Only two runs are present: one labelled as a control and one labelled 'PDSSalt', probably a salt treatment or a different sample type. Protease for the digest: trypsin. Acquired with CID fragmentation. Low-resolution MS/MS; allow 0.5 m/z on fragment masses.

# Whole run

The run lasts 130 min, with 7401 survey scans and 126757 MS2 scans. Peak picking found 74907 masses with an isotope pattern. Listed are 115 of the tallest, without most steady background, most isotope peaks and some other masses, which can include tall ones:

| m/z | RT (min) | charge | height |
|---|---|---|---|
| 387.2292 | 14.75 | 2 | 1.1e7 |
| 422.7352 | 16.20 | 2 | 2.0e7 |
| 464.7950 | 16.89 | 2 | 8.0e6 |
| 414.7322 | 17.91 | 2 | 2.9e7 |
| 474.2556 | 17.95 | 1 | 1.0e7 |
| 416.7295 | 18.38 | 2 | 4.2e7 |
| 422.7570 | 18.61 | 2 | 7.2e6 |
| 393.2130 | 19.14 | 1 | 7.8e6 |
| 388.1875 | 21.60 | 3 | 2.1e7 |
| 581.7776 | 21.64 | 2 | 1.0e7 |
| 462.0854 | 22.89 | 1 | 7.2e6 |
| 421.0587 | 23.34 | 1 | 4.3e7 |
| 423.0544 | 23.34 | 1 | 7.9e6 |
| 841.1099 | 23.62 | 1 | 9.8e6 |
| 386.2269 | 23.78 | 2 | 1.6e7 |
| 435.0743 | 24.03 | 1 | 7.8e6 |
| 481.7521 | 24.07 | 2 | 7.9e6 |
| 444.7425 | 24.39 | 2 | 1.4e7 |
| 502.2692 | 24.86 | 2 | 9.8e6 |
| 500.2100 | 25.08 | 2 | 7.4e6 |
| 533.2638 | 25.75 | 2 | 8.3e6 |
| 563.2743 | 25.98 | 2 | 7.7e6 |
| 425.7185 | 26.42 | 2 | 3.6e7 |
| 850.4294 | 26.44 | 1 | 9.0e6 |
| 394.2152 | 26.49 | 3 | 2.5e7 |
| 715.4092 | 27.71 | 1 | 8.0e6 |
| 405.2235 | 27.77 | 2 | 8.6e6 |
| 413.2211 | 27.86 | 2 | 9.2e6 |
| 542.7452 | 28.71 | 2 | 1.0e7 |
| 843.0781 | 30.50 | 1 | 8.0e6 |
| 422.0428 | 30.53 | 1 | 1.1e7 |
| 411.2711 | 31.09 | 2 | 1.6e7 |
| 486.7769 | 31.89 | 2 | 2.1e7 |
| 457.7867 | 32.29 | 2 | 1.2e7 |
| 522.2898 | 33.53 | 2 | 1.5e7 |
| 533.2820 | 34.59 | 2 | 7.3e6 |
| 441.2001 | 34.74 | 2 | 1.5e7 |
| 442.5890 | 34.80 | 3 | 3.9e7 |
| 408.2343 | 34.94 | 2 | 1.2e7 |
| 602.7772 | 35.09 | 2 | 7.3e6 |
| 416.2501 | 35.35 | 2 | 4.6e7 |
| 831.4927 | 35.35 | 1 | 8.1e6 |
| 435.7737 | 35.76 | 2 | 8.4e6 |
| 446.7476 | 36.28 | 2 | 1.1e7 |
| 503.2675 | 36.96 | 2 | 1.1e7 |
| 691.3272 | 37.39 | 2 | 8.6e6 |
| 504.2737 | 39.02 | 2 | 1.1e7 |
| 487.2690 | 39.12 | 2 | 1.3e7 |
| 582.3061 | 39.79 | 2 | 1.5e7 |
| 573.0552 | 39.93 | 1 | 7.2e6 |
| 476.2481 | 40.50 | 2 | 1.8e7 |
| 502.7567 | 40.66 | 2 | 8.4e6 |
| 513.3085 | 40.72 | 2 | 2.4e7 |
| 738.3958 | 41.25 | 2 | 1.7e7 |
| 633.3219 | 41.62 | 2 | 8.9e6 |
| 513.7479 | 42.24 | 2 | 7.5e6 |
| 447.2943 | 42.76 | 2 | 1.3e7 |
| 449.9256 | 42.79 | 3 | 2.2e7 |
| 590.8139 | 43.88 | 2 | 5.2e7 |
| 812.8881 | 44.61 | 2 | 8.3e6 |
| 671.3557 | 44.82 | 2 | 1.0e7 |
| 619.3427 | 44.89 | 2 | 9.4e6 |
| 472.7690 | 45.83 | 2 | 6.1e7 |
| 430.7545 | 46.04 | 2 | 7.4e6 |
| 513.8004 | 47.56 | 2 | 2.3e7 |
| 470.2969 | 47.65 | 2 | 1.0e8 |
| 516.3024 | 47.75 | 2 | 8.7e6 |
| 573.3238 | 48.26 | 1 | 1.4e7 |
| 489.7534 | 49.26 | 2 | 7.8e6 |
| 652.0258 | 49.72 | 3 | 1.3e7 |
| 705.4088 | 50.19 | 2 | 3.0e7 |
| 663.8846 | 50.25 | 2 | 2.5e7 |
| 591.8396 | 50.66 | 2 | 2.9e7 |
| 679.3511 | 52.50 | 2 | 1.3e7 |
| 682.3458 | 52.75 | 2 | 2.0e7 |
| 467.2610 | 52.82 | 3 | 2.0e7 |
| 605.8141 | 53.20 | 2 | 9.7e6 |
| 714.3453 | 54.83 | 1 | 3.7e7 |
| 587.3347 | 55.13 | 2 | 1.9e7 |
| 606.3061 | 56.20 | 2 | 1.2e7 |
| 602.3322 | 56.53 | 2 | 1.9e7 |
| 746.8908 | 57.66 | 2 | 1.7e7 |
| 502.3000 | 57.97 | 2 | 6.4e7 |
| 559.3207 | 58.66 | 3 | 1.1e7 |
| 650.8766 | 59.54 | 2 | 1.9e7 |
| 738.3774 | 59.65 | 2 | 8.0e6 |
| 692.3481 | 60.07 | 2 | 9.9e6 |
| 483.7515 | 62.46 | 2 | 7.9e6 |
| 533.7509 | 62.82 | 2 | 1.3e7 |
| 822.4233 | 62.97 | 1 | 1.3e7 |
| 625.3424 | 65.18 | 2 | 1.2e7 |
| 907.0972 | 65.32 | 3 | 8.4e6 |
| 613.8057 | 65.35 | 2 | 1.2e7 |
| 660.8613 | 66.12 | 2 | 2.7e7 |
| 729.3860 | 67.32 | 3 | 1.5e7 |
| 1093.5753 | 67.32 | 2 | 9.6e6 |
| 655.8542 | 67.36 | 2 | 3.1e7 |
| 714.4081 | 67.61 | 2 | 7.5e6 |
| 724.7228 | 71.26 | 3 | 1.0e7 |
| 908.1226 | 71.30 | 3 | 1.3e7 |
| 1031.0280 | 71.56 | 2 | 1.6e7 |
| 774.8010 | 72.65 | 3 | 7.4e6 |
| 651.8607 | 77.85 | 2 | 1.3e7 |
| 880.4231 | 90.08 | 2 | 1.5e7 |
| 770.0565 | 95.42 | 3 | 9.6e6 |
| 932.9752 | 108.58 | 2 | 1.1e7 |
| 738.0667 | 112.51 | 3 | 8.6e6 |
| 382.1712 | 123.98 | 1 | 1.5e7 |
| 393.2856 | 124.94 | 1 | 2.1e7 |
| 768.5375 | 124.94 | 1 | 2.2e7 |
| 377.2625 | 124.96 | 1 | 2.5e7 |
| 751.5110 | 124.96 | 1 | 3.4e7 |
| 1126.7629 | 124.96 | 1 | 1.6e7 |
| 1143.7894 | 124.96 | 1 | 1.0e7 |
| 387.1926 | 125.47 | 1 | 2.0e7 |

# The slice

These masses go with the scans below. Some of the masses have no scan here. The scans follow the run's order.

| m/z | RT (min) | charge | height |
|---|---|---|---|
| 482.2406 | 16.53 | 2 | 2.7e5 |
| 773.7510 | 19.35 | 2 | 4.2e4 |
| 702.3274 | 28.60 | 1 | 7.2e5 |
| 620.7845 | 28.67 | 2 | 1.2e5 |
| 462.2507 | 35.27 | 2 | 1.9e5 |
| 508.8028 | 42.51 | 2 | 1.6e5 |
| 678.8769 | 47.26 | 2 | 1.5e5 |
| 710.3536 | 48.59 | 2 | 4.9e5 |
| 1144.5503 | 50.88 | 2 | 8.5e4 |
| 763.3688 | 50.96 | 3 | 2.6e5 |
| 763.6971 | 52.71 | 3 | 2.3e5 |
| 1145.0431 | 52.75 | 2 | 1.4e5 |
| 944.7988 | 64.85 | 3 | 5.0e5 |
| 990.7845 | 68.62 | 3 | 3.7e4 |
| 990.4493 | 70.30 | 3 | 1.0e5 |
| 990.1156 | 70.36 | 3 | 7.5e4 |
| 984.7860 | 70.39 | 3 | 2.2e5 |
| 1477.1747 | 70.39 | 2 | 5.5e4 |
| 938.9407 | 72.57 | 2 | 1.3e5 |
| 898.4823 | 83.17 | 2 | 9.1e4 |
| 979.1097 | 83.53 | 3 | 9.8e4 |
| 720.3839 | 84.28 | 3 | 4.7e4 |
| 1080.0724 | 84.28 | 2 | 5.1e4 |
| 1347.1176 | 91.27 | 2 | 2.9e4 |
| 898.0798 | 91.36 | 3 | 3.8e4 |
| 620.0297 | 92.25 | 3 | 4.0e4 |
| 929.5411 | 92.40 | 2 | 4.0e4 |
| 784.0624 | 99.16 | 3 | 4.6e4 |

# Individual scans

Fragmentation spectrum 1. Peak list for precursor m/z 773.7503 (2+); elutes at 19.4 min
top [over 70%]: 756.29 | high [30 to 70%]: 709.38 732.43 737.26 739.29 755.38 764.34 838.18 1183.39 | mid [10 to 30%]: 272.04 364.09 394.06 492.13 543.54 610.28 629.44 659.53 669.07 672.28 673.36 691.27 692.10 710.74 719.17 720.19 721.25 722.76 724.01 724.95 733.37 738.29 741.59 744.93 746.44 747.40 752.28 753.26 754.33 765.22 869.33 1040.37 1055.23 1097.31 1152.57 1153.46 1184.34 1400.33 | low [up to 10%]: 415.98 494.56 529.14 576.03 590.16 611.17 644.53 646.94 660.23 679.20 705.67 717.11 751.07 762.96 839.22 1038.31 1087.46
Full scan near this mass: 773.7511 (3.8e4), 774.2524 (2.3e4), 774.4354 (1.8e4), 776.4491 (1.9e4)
Peak identities:
y3 +GC[+57.0215]K 364.09
y8 869.33
y10 +GN 1040.37
y11 +G 1097.31
y12++ +C[+57.0215] 629.44
b7 838.18
b9 +GC[+57.0215] 1055.23
b11 +GA 1183.39
b13 +GC[+57.0215] 1400.33
y7-H2O 691.27
b2-H2O 272.04
b6-H2O 660.23
y5 or y9++ 492.13
y7 or y13++ 709.38
prec-H2O++ 764.34
b7 iso1 839.22
b11 iso1 1184.34
Rank 1: [+42.0106]-SC[+57.0215]C[+57.0215]GGNC[+57.0215]GC[+57.0215]GAGC[+57.0215]K (almost certain)

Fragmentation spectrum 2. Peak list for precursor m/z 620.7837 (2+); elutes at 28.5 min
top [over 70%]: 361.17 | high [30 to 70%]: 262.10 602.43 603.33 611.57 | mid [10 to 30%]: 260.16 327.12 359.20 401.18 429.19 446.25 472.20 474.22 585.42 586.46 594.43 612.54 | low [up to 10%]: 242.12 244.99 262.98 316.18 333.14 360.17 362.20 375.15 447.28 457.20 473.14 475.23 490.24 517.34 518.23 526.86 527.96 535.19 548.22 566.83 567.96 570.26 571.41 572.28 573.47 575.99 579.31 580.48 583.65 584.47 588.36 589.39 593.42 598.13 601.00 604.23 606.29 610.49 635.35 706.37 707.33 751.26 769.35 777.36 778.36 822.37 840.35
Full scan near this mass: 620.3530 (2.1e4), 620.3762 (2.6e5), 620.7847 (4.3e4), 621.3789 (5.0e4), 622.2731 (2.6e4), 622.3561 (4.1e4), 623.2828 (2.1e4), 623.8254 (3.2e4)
Peak identities:
y3 +PER 401.18
y4 +A 472.20
y5 +Y 635.35
y6 +A 706.37
y7 +A 777.36
b6 535.19
b7 +A 606.29
b8 +Y 769.35
b9 +A 840.35
b4-H2O 359.20
b5-H2O 446.25
b8-H2O 751.26
b9-H2O 822.37
prec-H2O++ 611.57
b5-H2O iso1 447.28
y4 iso1 473.14
y6 iso1 707.33
y7 iso1 778.36
Rank 1: TSMGSAAYAPER (almost certain)

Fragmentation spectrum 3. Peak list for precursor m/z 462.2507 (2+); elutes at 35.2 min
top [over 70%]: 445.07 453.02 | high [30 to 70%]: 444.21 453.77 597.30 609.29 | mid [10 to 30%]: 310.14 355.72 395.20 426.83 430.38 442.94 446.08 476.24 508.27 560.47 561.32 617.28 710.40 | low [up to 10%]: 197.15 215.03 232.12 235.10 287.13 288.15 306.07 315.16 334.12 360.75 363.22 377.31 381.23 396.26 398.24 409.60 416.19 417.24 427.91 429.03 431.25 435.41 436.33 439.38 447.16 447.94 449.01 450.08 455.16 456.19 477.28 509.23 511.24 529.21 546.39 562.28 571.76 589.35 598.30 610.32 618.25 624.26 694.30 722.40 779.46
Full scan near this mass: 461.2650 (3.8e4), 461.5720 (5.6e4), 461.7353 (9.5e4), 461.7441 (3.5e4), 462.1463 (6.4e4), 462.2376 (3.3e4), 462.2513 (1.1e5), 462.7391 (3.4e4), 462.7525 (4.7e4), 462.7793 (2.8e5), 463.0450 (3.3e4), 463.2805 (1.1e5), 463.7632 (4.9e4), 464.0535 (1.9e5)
Peak identities:
y2 +GR 232.12
y3 +Y 395.20
y4 +I 508.27
y5 +T 609.29
y6 +L 722.40
y7 +G 779.46
b4 315.16
b5 +T 416.19
b6 +I 529.21
b5-H2O 398.24
b6-H2O 511.24
prec-H2O++ 453.02
y3 iso1 396.26
y4 iso1 509.23
y5 iso1 610.32
Rank 1: GSGLTIYGR (almost certain)

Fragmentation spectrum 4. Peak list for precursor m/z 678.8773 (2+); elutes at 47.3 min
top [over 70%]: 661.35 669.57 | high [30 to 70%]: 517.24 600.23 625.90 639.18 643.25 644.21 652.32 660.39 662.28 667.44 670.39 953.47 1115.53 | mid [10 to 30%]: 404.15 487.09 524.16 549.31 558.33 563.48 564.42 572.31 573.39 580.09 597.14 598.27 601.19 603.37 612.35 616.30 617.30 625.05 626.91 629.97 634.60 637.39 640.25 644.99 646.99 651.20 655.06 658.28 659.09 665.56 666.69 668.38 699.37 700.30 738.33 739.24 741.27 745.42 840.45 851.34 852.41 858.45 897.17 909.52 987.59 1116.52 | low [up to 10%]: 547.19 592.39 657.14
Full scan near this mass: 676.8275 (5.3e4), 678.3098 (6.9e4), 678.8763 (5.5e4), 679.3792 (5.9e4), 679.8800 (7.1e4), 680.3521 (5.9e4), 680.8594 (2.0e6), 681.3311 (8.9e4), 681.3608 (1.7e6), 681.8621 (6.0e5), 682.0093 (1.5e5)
Peak identities:
y3 +TQR 404.15
y4 +I 517.24
y5 +V 616.30
y6 +E 745.42
y7 +L 858.45
y8 +E 987.59
y9 +Q 1115.53
y9++ 558.33
b5 612.35
b6 +E 741.27
b8 +VI 953.47
b7 or y7-H2O 840.45
prec-H2O++ 669.57
y5 iso1 617.30
y9 iso1 1116.52
Rank 1: LQQELEVITQR (almost certain)

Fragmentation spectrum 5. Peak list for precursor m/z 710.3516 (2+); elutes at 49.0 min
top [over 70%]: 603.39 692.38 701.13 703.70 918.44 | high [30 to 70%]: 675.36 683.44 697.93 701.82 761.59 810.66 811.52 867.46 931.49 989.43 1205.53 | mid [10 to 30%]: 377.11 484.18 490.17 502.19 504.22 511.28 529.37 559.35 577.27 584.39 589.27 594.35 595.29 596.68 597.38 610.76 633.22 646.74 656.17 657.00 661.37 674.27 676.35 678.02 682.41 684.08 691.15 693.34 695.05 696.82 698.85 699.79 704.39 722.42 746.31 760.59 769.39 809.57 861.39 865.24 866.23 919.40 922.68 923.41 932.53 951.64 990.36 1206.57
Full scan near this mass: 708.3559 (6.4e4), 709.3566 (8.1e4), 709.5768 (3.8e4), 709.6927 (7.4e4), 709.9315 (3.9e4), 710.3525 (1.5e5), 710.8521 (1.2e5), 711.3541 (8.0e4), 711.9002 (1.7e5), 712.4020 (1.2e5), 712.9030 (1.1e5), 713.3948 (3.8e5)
Peak identities:
y4 504.22
y5 +E 633.22
y6 +I 746.31
y7 +D 861.39
y8 +G 918.44
y9 +A 989.43
y11 +SE 1205.53
y11++ 603.39
b5 502.19
b6 +G 559.35
b7 +D 674.27
b5-H2O 484.18
b7-H2O 656.17
b8-H2O 769.39
prec-H2O++ 701.13
y8 iso1 919.40
y9 iso1 990.36
y11 iso1 1206.57
Rank 1: TLSEAGDIESLER (almost certain)

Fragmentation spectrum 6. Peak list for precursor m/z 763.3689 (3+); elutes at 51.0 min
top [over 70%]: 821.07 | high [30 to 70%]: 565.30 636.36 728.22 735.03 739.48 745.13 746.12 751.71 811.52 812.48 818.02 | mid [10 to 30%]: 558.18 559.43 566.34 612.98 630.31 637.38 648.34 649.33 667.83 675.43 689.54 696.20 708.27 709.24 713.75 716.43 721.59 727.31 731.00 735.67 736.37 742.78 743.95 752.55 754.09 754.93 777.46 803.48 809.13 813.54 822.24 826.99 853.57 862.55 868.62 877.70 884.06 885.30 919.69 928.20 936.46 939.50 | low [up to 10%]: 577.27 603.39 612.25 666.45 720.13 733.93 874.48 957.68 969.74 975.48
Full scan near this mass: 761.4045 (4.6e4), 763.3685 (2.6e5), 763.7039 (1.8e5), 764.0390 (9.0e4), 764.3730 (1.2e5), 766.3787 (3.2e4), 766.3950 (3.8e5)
Peak identities:
y5 565.30
y6 +A 636.36
y9 +NSV 936.46
y15++ 675.43
y16++ +Q 739.48
y17++ +Y 821.07
y18++ +L 877.70
y19++ +T 928.20
b6 648.34
b7 +Y 811.52
b12++ 612.98
b15++ +GAN 733.93
b16++ +S 777.46
b17++ +V 826.99
b18++ +A 862.55
b17-H2O++ 818.02
b8 or b20++ 939.50
y5 iso1 566.34
y6 iso1 637.38
b6 iso1 649.33
Rank 1: GFQTTLYQGNGGGANSVAPGYTK (highly likely)

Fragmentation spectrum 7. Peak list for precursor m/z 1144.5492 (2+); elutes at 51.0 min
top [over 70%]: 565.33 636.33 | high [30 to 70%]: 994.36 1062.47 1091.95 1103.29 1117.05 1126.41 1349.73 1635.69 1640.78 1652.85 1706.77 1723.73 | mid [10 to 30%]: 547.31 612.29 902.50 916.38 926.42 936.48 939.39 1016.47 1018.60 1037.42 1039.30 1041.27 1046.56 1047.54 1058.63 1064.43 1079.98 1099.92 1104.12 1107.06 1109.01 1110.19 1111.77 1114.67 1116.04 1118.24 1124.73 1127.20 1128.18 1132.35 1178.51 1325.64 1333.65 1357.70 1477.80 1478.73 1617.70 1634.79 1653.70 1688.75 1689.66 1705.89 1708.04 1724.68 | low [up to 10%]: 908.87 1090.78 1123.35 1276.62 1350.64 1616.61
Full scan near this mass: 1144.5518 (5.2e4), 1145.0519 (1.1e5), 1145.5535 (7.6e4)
Same neutral mass as scan 6, at another charge and at about the same time. Shared peaks include that scan's y5, y6 and y9.
Peak identities:
y5 565.33
y6 +A 636.33
y9 +NSV 936.48
y11 +GA 1064.43
y13 +GG 1178.51
y15 +GN 1349.73
y16 +Q 1477.80
y17 +Y 1640.78
y22++ 1116.04
b8 939.39
b17 1652.85
b18 +A 1723.73
y5-H2O 547.31
y11-H2O 1046.56
y11-NH3 1047.54
b17-H2O 1634.79
b18-H2O 1705.89
b18-NH3 1706.77
y15 iso1 1350.64
y16 iso1 1478.73
b17 iso1 1653.70
b18 iso1 1724.68
Rank 1: GFQTTLYQGNGGGANSVAPGYTK (highly likely)

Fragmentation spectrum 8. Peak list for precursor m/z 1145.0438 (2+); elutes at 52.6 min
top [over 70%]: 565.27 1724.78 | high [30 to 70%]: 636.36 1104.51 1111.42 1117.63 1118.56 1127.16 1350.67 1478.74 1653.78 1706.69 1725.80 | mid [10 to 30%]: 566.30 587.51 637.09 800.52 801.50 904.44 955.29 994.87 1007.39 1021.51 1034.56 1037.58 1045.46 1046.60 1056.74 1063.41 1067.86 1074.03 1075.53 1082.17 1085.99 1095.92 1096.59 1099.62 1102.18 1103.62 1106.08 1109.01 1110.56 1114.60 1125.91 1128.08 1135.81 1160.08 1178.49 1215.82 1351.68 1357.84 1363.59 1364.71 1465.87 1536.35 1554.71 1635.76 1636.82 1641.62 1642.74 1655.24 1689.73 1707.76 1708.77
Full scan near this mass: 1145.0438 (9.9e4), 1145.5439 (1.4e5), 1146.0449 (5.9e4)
Against scan 7, the neutral mass is about 0.99 Da heavier. The peaks in common include that scan's y5, y6 and y13.
Peak identities:
y5 565.27
y6 +A 636.36
y10 1007.39
y13 +GGG 1178.49
y15 +GN[+0.9840] 1350.67
y16 +Q 1478.74
y17 +Y 1641.62
b10 1111.42
b16 1554.71
b17 +V 1653.78
b18 +A 1724.78
y12-NH3 1104.51
b17-H2O 1635.76
b17-NH3 1636.82
b18-H2O 1706.69
y5 iso1 566.30
y15 iso1 1351.68
b18 iso1 1725.80
Rank 1: GFQTTLYQGN[+0.9840]GGGANSVAPGYTK (highly likely)

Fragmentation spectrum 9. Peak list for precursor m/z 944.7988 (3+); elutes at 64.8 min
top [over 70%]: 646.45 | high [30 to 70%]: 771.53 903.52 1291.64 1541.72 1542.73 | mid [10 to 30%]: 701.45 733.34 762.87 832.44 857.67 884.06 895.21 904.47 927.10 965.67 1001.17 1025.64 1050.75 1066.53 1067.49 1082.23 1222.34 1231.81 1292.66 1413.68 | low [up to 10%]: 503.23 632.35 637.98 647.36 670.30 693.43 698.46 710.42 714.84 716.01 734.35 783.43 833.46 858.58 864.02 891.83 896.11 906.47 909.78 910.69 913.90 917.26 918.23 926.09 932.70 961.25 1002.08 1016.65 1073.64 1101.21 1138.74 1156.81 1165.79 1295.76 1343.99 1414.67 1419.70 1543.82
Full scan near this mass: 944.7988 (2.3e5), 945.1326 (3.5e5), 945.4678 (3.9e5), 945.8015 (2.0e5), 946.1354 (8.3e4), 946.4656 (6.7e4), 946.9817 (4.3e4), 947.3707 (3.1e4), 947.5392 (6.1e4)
Peak identities:
y4 503.23
y5 +E 632.35
y6 +T 733.34
y7 +V 832.44
y8 +A 903.52
y9 +Y 1066.53
y11 +PQ 1291.64
y11++ 646.45
y12 +Q 1419.70
y12++ 710.42
y17++ 1025.64
y18++ +I 1082.23
y19++ +L 1138.74
y20++ +W 1231.81
y21++ +Q 1295.76
b5 670.30
b6 +I 783.43
b11 1413.68
b12 +Q 1541.72
b12++ 771.53
b14++ +PQ 884.06
b15++ +Y 965.67
b16++ +A 1001.17
b17++ +V 1050.75
b18++ +T 1101.21
b19++ +E 1165.79
b20++ +L 1222.34
y12-H2O++ 701.45
y17-H2O++ 1016.65
b11-H2O++ 698.46
b12-NH3++ or b12-H2O++ 762.87
y6 iso1 734.35
y7 iso1 833.46
y8 iso1 904.47
y9 iso1 1067.49
y11 iso1 1292.66
b11 iso1 1414.67
b12 iso1 1542.73
Rank 1: LEQWLIENHSYQPQYAVTELNEK (almost certain)

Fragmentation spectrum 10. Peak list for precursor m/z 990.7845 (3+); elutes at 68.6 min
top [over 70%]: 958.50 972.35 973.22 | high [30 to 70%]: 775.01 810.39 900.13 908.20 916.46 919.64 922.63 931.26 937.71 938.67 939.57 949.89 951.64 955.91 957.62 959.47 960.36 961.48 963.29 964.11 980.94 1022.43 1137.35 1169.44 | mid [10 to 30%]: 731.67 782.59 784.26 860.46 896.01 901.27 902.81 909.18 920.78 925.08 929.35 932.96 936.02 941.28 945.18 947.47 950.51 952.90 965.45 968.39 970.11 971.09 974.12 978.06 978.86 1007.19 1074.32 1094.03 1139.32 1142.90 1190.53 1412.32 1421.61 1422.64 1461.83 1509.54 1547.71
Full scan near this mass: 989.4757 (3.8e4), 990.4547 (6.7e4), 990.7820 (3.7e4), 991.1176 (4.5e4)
Peak identities:
y10 1137.35
y14 1547.71
y22++ 1190.53
b13 1421.61
b17++ 916.46
b18++ +E 980.94
b13 iso1 1422.64
Rank 1: QM[+15.9949]EANQSGETSLESPLLEQDMLTDASK picked at isotope +2 (about even)

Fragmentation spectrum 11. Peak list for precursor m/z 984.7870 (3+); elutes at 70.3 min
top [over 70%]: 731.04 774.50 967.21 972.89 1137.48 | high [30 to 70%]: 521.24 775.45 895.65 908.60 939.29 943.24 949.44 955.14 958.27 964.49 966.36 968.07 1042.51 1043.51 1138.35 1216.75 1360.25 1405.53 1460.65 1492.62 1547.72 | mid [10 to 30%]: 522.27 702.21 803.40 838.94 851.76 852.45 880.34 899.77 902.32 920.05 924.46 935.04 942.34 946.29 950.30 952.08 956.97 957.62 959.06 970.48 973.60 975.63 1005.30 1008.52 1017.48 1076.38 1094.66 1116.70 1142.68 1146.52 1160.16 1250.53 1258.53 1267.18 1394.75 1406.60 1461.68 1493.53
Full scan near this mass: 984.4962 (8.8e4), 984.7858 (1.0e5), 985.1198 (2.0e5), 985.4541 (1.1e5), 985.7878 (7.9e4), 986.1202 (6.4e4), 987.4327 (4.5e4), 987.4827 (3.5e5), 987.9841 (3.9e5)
Peak identities:
y5 521.24
y8 +DML 880.34
y9 +Q 1008.52
y10 +E 1137.48
y11 +L 1250.53
y13 +PL 1460.65
y13++ 731.04
y14 +S 1547.72
y14++ 774.50
y15++ +E 838.94
y16++ +L 895.65
y17++ +S 939.29
b6 702.21
b10 1076.38
b13 +SLE 1405.53
b14 +S 1492.62
b16++ +PL 851.76
b17++ +L 908.60
b18++ +E 972.89
b20++ +QD 1094.66
b21++ +M 1160.16
b22++ +L 1216.75
b23++ +T 1267.18
b25++ +DA 1360.25
b26-H2O++ 1394.75
y10 iso1 1138.35
b13 iso1 1406.60
y13 iso1 1461.68
b14 iso1 1493.53
Rank 1: QMEANQSGETSLESPLLEQDMLTDASK (highly likely)

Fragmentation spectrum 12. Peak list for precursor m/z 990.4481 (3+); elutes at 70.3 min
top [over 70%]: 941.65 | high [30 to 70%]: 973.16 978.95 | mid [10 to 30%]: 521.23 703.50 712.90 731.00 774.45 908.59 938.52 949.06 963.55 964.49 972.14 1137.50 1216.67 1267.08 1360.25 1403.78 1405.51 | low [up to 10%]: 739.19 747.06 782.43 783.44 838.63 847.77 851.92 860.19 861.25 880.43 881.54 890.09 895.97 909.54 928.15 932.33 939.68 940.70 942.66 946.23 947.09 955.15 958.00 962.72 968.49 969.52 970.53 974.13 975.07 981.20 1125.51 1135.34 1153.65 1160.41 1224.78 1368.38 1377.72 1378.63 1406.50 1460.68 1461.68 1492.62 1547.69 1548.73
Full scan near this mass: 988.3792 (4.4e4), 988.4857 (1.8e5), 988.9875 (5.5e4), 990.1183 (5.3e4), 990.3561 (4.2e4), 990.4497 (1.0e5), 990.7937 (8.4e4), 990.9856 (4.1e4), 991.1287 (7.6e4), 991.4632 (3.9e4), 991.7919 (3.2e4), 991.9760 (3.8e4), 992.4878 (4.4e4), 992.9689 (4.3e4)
Peak identities:
y5 521.23
y10 1153.65
y14++ 782.43
y17++ +SLE 947.09
b13 1405.51
b13++ 703.50
b14 +S 1492.62
b14++ 747.06
b16++ +PL 851.92
b17++ +L 908.59
b18++ +E 973.16
b22++ 1224.78
b13 iso1 1406.50
Rank 1: QMEANQSGETSLESPLLEQDM[+15.9949]LTDASK picked at isotope +1 (more likely than not); else QMEANQSGETSLESPLLEQ[+0.9840]DM[+15.9949]LTDASK (less likely)

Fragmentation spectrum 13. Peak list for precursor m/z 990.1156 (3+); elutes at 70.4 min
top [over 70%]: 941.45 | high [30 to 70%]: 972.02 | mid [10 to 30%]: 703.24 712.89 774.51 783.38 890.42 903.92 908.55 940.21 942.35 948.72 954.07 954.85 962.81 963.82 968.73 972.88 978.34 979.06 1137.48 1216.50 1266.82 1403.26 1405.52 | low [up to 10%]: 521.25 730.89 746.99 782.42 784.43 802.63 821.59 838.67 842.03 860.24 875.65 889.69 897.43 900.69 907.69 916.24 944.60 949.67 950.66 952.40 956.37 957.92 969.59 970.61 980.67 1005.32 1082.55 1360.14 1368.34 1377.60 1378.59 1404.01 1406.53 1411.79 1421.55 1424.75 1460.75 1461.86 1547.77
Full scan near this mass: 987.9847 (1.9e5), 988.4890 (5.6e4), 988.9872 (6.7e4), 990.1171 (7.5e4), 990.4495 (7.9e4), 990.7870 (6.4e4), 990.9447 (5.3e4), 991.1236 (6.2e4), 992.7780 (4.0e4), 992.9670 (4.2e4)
Against scan 11, this peptide measures about 15.99 Da heavier. Shared peaks include that scan's y5, y10, y13, y13++, y14 and y14++. Moved by the same mass, divided by the ion's charge: that scan's b13 to 1421.55, b25++ to 1368.34.
Peak identities:
y5 521.25
y10 1137.48
y13 +PLL 1460.75
y13++ 730.89
y14 +S 1547.77
y14++ 774.51
y20++ 1082.55
b13 1421.55
b25++ 1368.34
b18-H2O++ 972.02
b26++ or y26-H2O++ 1411.79
y13 iso1 1461.86
Rank 1: QM[+15.9949]EANQSGETSLESPLLEQDMLTDASK (about even); else QMEANQSGETSLESPLLEQDM[+15.9949]LTDASK (less likely)
The site of the modification is ambiguous.

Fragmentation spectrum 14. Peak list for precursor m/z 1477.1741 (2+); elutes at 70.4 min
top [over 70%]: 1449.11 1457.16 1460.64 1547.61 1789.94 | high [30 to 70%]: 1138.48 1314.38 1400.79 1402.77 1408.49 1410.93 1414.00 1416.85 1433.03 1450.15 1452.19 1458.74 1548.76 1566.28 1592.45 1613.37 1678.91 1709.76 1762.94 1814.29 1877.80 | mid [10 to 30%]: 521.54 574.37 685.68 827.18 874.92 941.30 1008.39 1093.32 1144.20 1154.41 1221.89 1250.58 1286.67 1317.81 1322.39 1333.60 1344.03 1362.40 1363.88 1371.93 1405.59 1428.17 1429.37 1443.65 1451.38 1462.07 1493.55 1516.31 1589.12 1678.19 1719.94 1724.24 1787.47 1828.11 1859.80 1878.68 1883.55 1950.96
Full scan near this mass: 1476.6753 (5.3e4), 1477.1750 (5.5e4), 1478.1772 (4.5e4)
Peak identities:
y9 1008.39
y11 +LE 1250.58
y13 +PL 1460.64
y14 +S 1547.61
y16 +LE 1789.94
b5 574.37
b13 1405.59
y13-NH3 1443.65
y17-NH3 1859.80
y14 iso1 1548.76
Rank 1: QMEANQSGETSLESPLLEQDMLTDASK picked at isotope +1 (highly likely)

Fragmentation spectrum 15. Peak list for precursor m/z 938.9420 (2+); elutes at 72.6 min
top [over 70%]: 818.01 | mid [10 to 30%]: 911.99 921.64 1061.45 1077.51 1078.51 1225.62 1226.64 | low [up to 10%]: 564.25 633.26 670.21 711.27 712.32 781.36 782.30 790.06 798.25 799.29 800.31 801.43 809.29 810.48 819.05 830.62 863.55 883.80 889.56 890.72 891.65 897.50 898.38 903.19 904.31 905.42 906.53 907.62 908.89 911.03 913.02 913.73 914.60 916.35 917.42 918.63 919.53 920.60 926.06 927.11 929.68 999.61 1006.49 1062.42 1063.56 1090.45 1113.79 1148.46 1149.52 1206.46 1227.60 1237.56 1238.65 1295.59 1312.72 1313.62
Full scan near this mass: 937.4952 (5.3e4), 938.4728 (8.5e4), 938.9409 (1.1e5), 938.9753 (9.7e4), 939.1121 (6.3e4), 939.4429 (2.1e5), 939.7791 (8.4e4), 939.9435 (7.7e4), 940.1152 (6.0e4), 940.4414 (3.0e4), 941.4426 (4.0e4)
Peak identities:
y6 670.21
y9 +PFF 1061.45
y10 +S 1148.46
y11 +F 1295.59
y15++ 818.01
b6-H2O 564.25
b7-H2O 711.27
b8-H2O 798.25
prec-H2O++ 929.68
y9 iso1 1062.42
y10 iso1 1149.52
Rank 1: ELPAGNFSPFFSDSYAK (highly likely)

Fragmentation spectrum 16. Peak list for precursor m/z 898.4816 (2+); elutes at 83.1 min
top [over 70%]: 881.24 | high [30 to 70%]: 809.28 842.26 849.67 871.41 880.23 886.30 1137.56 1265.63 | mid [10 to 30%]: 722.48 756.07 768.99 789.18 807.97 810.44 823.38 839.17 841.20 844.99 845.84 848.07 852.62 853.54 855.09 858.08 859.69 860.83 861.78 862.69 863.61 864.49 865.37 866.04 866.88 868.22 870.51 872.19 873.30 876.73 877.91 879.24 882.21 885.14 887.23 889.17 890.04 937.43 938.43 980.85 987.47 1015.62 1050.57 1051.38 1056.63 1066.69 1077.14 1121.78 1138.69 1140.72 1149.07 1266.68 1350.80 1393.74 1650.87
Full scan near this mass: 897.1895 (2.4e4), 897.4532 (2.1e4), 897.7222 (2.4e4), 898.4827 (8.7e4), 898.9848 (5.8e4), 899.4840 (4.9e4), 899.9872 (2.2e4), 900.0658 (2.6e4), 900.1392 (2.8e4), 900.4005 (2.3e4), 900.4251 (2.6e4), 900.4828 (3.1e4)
Peak identities:
y6 722.48
y7 +S 809.28
y8 +Q 937.43
y9 +I 1050.57
y10 +S 1137.56
y11 +Q 1265.63
y12 +Q 1393.74
b9 987.47
b12 +SYL 1350.80
y7 iso1 810.44
y8 iso1 938.43
y9 iso1 1051.38
y10 iso1 1138.69
y11 iso1 1266.68
Rank 1: FAALQQSIQSYLDAIK (almost certain)

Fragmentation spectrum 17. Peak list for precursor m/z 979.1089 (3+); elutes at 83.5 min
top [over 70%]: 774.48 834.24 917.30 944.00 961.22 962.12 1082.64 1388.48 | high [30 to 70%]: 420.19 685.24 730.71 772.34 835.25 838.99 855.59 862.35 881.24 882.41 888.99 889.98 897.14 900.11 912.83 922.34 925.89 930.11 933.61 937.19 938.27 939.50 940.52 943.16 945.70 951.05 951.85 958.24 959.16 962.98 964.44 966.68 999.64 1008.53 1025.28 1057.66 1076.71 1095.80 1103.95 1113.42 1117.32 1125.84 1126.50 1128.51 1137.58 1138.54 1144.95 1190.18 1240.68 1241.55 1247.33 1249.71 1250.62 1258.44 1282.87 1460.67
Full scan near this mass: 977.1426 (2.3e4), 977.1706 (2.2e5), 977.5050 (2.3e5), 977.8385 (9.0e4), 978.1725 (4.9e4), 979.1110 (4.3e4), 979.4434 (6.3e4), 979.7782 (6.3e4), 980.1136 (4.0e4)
Relative to scan 11, this peptide measures about 17.03 Da lighter. Shared peaks include that scan's y9, y10, y11, y13, y14++ and y15++. Moved by the same mass, divided by the ion's charge: scan 11's b6 to 685.24, b13 to 1388.48, b17++ to 900.11, b18++ to 964.44, b23++ to 1258.44.
Peak identities:
y4 420.19
y9 1008.53
y10 +E 1137.58
y11 +L 1250.62
y13 +PL 1460.67
y14++ +S 774.48
y15++ +E 838.99
y20++ 1082.64
y21++ +S 1126.50
y22++ +Q 1190.18
y23++ +N 1247.33
y24++ +A 1282.87
b6 685.24
b7 +S 772.34
b9 +GE 958.24
b13 1388.48
b17++ 900.11
b18++ +E 964.44
b23++ 1258.44
y10 iso1 1138.54
Rank 1: [-17.0265]-QMEANQSGETSLESPLLEQDMLTDASK (almost certain)

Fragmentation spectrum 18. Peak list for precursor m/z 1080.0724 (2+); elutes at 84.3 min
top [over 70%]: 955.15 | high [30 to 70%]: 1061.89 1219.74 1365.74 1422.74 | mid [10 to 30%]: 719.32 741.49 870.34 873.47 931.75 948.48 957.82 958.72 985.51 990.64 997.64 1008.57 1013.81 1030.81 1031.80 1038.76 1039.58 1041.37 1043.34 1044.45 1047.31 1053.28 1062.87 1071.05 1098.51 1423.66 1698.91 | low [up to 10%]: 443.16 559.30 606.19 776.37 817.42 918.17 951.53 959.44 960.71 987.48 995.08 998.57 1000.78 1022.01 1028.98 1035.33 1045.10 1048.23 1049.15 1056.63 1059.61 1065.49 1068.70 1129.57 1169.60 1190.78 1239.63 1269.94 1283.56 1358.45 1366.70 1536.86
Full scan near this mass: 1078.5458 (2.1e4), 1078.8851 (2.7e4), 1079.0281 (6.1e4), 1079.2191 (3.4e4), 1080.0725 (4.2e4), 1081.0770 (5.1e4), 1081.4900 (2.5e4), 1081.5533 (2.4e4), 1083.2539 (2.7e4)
Peak identities:
y6 741.49
y7 +E 870.34
y8 +D 985.51
y9 +L 1098.51
y12 +PGL 1365.74
y13 +G 1422.74
y15 +YI 1698.91
y17++ +PI 955.15
b9 948.48
b4-H2O 443.16
b6-H2O 719.32
b7-H2O 776.37
b8-H2O 873.47
b5-H2O or y10++ 606.19
prec-H2O++ 1071.05
y12 iso1 1366.70
y13 iso1 1423.66
Rank 1: SYPIYIGPGLLDEPDLLQR (almost certain)

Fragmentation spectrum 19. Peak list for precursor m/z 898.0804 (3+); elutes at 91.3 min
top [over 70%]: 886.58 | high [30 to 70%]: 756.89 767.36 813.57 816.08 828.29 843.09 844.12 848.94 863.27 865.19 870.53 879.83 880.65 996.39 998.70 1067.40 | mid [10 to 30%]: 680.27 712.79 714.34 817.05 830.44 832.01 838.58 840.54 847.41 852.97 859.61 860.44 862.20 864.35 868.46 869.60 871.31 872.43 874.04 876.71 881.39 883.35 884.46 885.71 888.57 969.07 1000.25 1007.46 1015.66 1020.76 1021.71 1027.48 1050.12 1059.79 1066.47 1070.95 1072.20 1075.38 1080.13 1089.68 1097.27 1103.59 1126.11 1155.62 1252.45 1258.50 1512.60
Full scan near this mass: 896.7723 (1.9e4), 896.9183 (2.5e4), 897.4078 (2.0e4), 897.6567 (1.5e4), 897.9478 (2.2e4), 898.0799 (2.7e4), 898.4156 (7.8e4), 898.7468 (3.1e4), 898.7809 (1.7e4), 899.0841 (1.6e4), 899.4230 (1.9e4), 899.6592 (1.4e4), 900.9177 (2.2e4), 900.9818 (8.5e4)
Peak identities:
y5 680.27
y6 +S 767.36
y8 +ND 996.39
y9 +A 1067.40
y18++ 1075.38
b10 1089.68
b11 +Y 1252.45
b13 +FL 1512.60
b13++ 756.89
b14++ +L 813.57
b15++ +A 848.94
Rank 1: LDSDLTESDLYFLLANDSDEFNR (highly likely)

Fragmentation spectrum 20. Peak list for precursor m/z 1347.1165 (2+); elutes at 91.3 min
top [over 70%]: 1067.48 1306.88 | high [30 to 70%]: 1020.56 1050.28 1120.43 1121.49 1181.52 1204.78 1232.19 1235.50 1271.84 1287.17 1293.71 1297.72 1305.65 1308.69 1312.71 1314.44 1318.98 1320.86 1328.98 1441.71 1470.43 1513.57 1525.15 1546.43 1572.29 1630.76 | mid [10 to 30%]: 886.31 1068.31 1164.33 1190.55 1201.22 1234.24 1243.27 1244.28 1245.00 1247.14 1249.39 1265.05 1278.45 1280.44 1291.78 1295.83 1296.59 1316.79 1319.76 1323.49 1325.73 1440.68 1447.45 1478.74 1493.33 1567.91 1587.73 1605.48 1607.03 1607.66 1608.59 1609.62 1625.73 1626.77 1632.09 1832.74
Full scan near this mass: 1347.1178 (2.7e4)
Peak identities:
y9 1067.48
y11 +LL 1293.71
y12 +F 1440.68
b14 1625.73
b14-H2O 1607.66
y9 iso1 1068.31
b14-H2O iso1 1608.59
b14 iso1 1626.77
Rank 1: LDSDLTESDLYFLLANDSDEFNR picked at isotope +1 (about even)

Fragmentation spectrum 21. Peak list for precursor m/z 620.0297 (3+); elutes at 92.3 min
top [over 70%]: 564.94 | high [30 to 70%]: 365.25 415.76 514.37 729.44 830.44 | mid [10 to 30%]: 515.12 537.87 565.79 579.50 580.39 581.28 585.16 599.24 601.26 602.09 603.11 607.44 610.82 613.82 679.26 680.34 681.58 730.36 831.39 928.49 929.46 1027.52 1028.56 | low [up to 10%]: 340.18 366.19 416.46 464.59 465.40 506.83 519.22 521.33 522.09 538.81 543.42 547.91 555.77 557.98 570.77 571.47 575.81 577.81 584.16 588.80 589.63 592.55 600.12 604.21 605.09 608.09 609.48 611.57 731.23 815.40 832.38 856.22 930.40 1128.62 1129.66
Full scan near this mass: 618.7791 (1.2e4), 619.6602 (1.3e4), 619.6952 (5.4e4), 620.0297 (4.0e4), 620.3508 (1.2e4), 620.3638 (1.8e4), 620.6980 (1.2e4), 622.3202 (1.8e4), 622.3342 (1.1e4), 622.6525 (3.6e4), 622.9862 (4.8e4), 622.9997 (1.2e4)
Peak identities:
y5 519.22
y7 +PL 729.44
y7++ 365.25
y8 +T 830.44
y8++ 415.76
y9++ +V 465.40
b7 815.40
b8 +L 928.49
b9 +V 1027.52
b9++ 514.37
b10 +T 1128.62
b10++ 564.94
b16++ 856.22
b10-H2O++ 555.77
y7 iso1 730.36
y8 iso1 831.39
b10 iso1 1129.66
Rank 1: VPNLVEYLVTPLTTGLK picked at isotope +1 (highly likely)

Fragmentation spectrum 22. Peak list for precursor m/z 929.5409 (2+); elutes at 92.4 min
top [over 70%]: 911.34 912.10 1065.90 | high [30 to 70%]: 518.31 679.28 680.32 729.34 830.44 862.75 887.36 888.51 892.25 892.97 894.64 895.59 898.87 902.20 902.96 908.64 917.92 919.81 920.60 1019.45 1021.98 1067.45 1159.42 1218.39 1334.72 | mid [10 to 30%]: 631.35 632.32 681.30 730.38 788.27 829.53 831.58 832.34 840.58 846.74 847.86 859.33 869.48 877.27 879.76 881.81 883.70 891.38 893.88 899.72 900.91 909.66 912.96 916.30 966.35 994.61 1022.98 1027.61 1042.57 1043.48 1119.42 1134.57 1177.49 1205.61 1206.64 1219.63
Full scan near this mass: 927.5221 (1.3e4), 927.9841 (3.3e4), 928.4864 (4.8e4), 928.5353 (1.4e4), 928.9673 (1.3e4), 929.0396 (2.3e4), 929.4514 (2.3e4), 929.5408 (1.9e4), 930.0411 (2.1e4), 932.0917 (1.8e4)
Peak identities:
y7 729.34
y8 +T 830.44
y10 +LV 1042.57
y11 +Y 1205.61
y12 +E 1334.72
y16++ 879.76
b9 1027.61
prec-H2O++ 919.81
y7 iso1 730.38
Rank 1: VPNLVEYLVTPLTTGLK picked at isotope +1 (about even)

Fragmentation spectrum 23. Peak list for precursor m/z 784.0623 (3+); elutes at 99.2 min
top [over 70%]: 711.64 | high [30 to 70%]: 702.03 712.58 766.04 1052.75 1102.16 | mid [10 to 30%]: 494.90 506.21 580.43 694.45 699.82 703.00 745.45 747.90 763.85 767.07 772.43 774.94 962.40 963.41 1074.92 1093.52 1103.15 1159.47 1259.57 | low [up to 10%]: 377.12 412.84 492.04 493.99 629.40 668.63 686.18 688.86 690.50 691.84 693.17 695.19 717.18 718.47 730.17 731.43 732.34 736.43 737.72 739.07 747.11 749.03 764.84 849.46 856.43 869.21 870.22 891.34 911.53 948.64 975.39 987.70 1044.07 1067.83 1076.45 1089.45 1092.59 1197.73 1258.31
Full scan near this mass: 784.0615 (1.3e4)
Peak identities:
y3 +MVK 377.12
y4 +E 506.21
y7 +DVE 849.46
y8 +L 962.40
b9 975.39
b11 +LA 1159.47
b11++ 580.43
b13++ +VE 694.45
b19++ 1052.75
b20++ +V 1102.16
y8 iso1 963.41
Rank 1: VAMFQDSPVLAVELDVEEMVK picked at isotope +1 (highly likely)

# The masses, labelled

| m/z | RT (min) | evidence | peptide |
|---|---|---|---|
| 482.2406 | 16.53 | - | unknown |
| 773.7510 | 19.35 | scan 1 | [+42.0106]-SC[+57.0215]C[+57.0215]GGNC[+57.0215]GC[+57.0215]GAGC[+57.0215]K |
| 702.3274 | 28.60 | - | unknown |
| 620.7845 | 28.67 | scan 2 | TSMGSAAYAPER |
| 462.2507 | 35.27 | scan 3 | GSGLTIYGR |
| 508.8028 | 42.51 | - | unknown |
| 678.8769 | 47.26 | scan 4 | LQQELEVITQR |
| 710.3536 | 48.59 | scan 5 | TLSEAGDIESLER |
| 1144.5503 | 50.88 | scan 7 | GFQTTLYQGNGGGANSVAPGYTK |
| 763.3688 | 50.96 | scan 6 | GFQTTLYQGNGGGANSVAPGYTK |
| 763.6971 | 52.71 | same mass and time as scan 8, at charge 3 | GFQTTLYQGN[+0.9840]GGGANSVAPGYTK |
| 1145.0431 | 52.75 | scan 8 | GFQTTLYQGN[+0.9840]GGGANSVAPGYTK |
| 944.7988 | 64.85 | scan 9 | LEQWLIENHSYQPQYAVTELNEK |
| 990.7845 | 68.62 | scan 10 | QM[+15.9949]EANQSGETSLESPLLEQDMLTDASK picked at isotope +2 (uncertain) |
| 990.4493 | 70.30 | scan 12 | QMEANQSGETSLESPLLEQDM[+15.9949]LTDASK picked at isotope +1 (uncertain) |
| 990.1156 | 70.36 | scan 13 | QM[+15.9949]EANQSGETSLESPLLEQDMLTDASK (uncertain) |
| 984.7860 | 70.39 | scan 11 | QMEANQSGETSLESPLLEQDMLTDASK |
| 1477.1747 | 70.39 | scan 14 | QMEANQSGETSLESPLLEQDMLTDASK picked at isotope +1 |
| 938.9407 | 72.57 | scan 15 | ELPAGNFSPFFSDSYAK |
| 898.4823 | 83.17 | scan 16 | FAALQQSIQSYLDAIK |
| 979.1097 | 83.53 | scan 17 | [-17.0265]-QMEANQSGETSLESPLLEQDMLTDASK |
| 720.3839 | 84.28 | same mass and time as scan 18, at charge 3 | SYPIYIGPGLLDEPDLLQR |
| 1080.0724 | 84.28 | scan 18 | SYPIYIGPGLLDEPDLLQR |
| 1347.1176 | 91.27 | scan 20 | LDSDLTESDLYFLLANDSDEFNR picked at isotope +1 (uncertain) |
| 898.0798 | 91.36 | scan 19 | LDSDLTESDLYFLLANDSDEFNR |
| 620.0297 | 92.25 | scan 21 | VPNLVEYLVTPLTTGLK picked at isotope +1 |
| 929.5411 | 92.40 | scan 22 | VPNLVEYLVTPLTTGLK picked at isotope +1 (uncertain) |
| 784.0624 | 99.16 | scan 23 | VAMFQDSPVLAVELDVEEMVK picked at isotope +1 |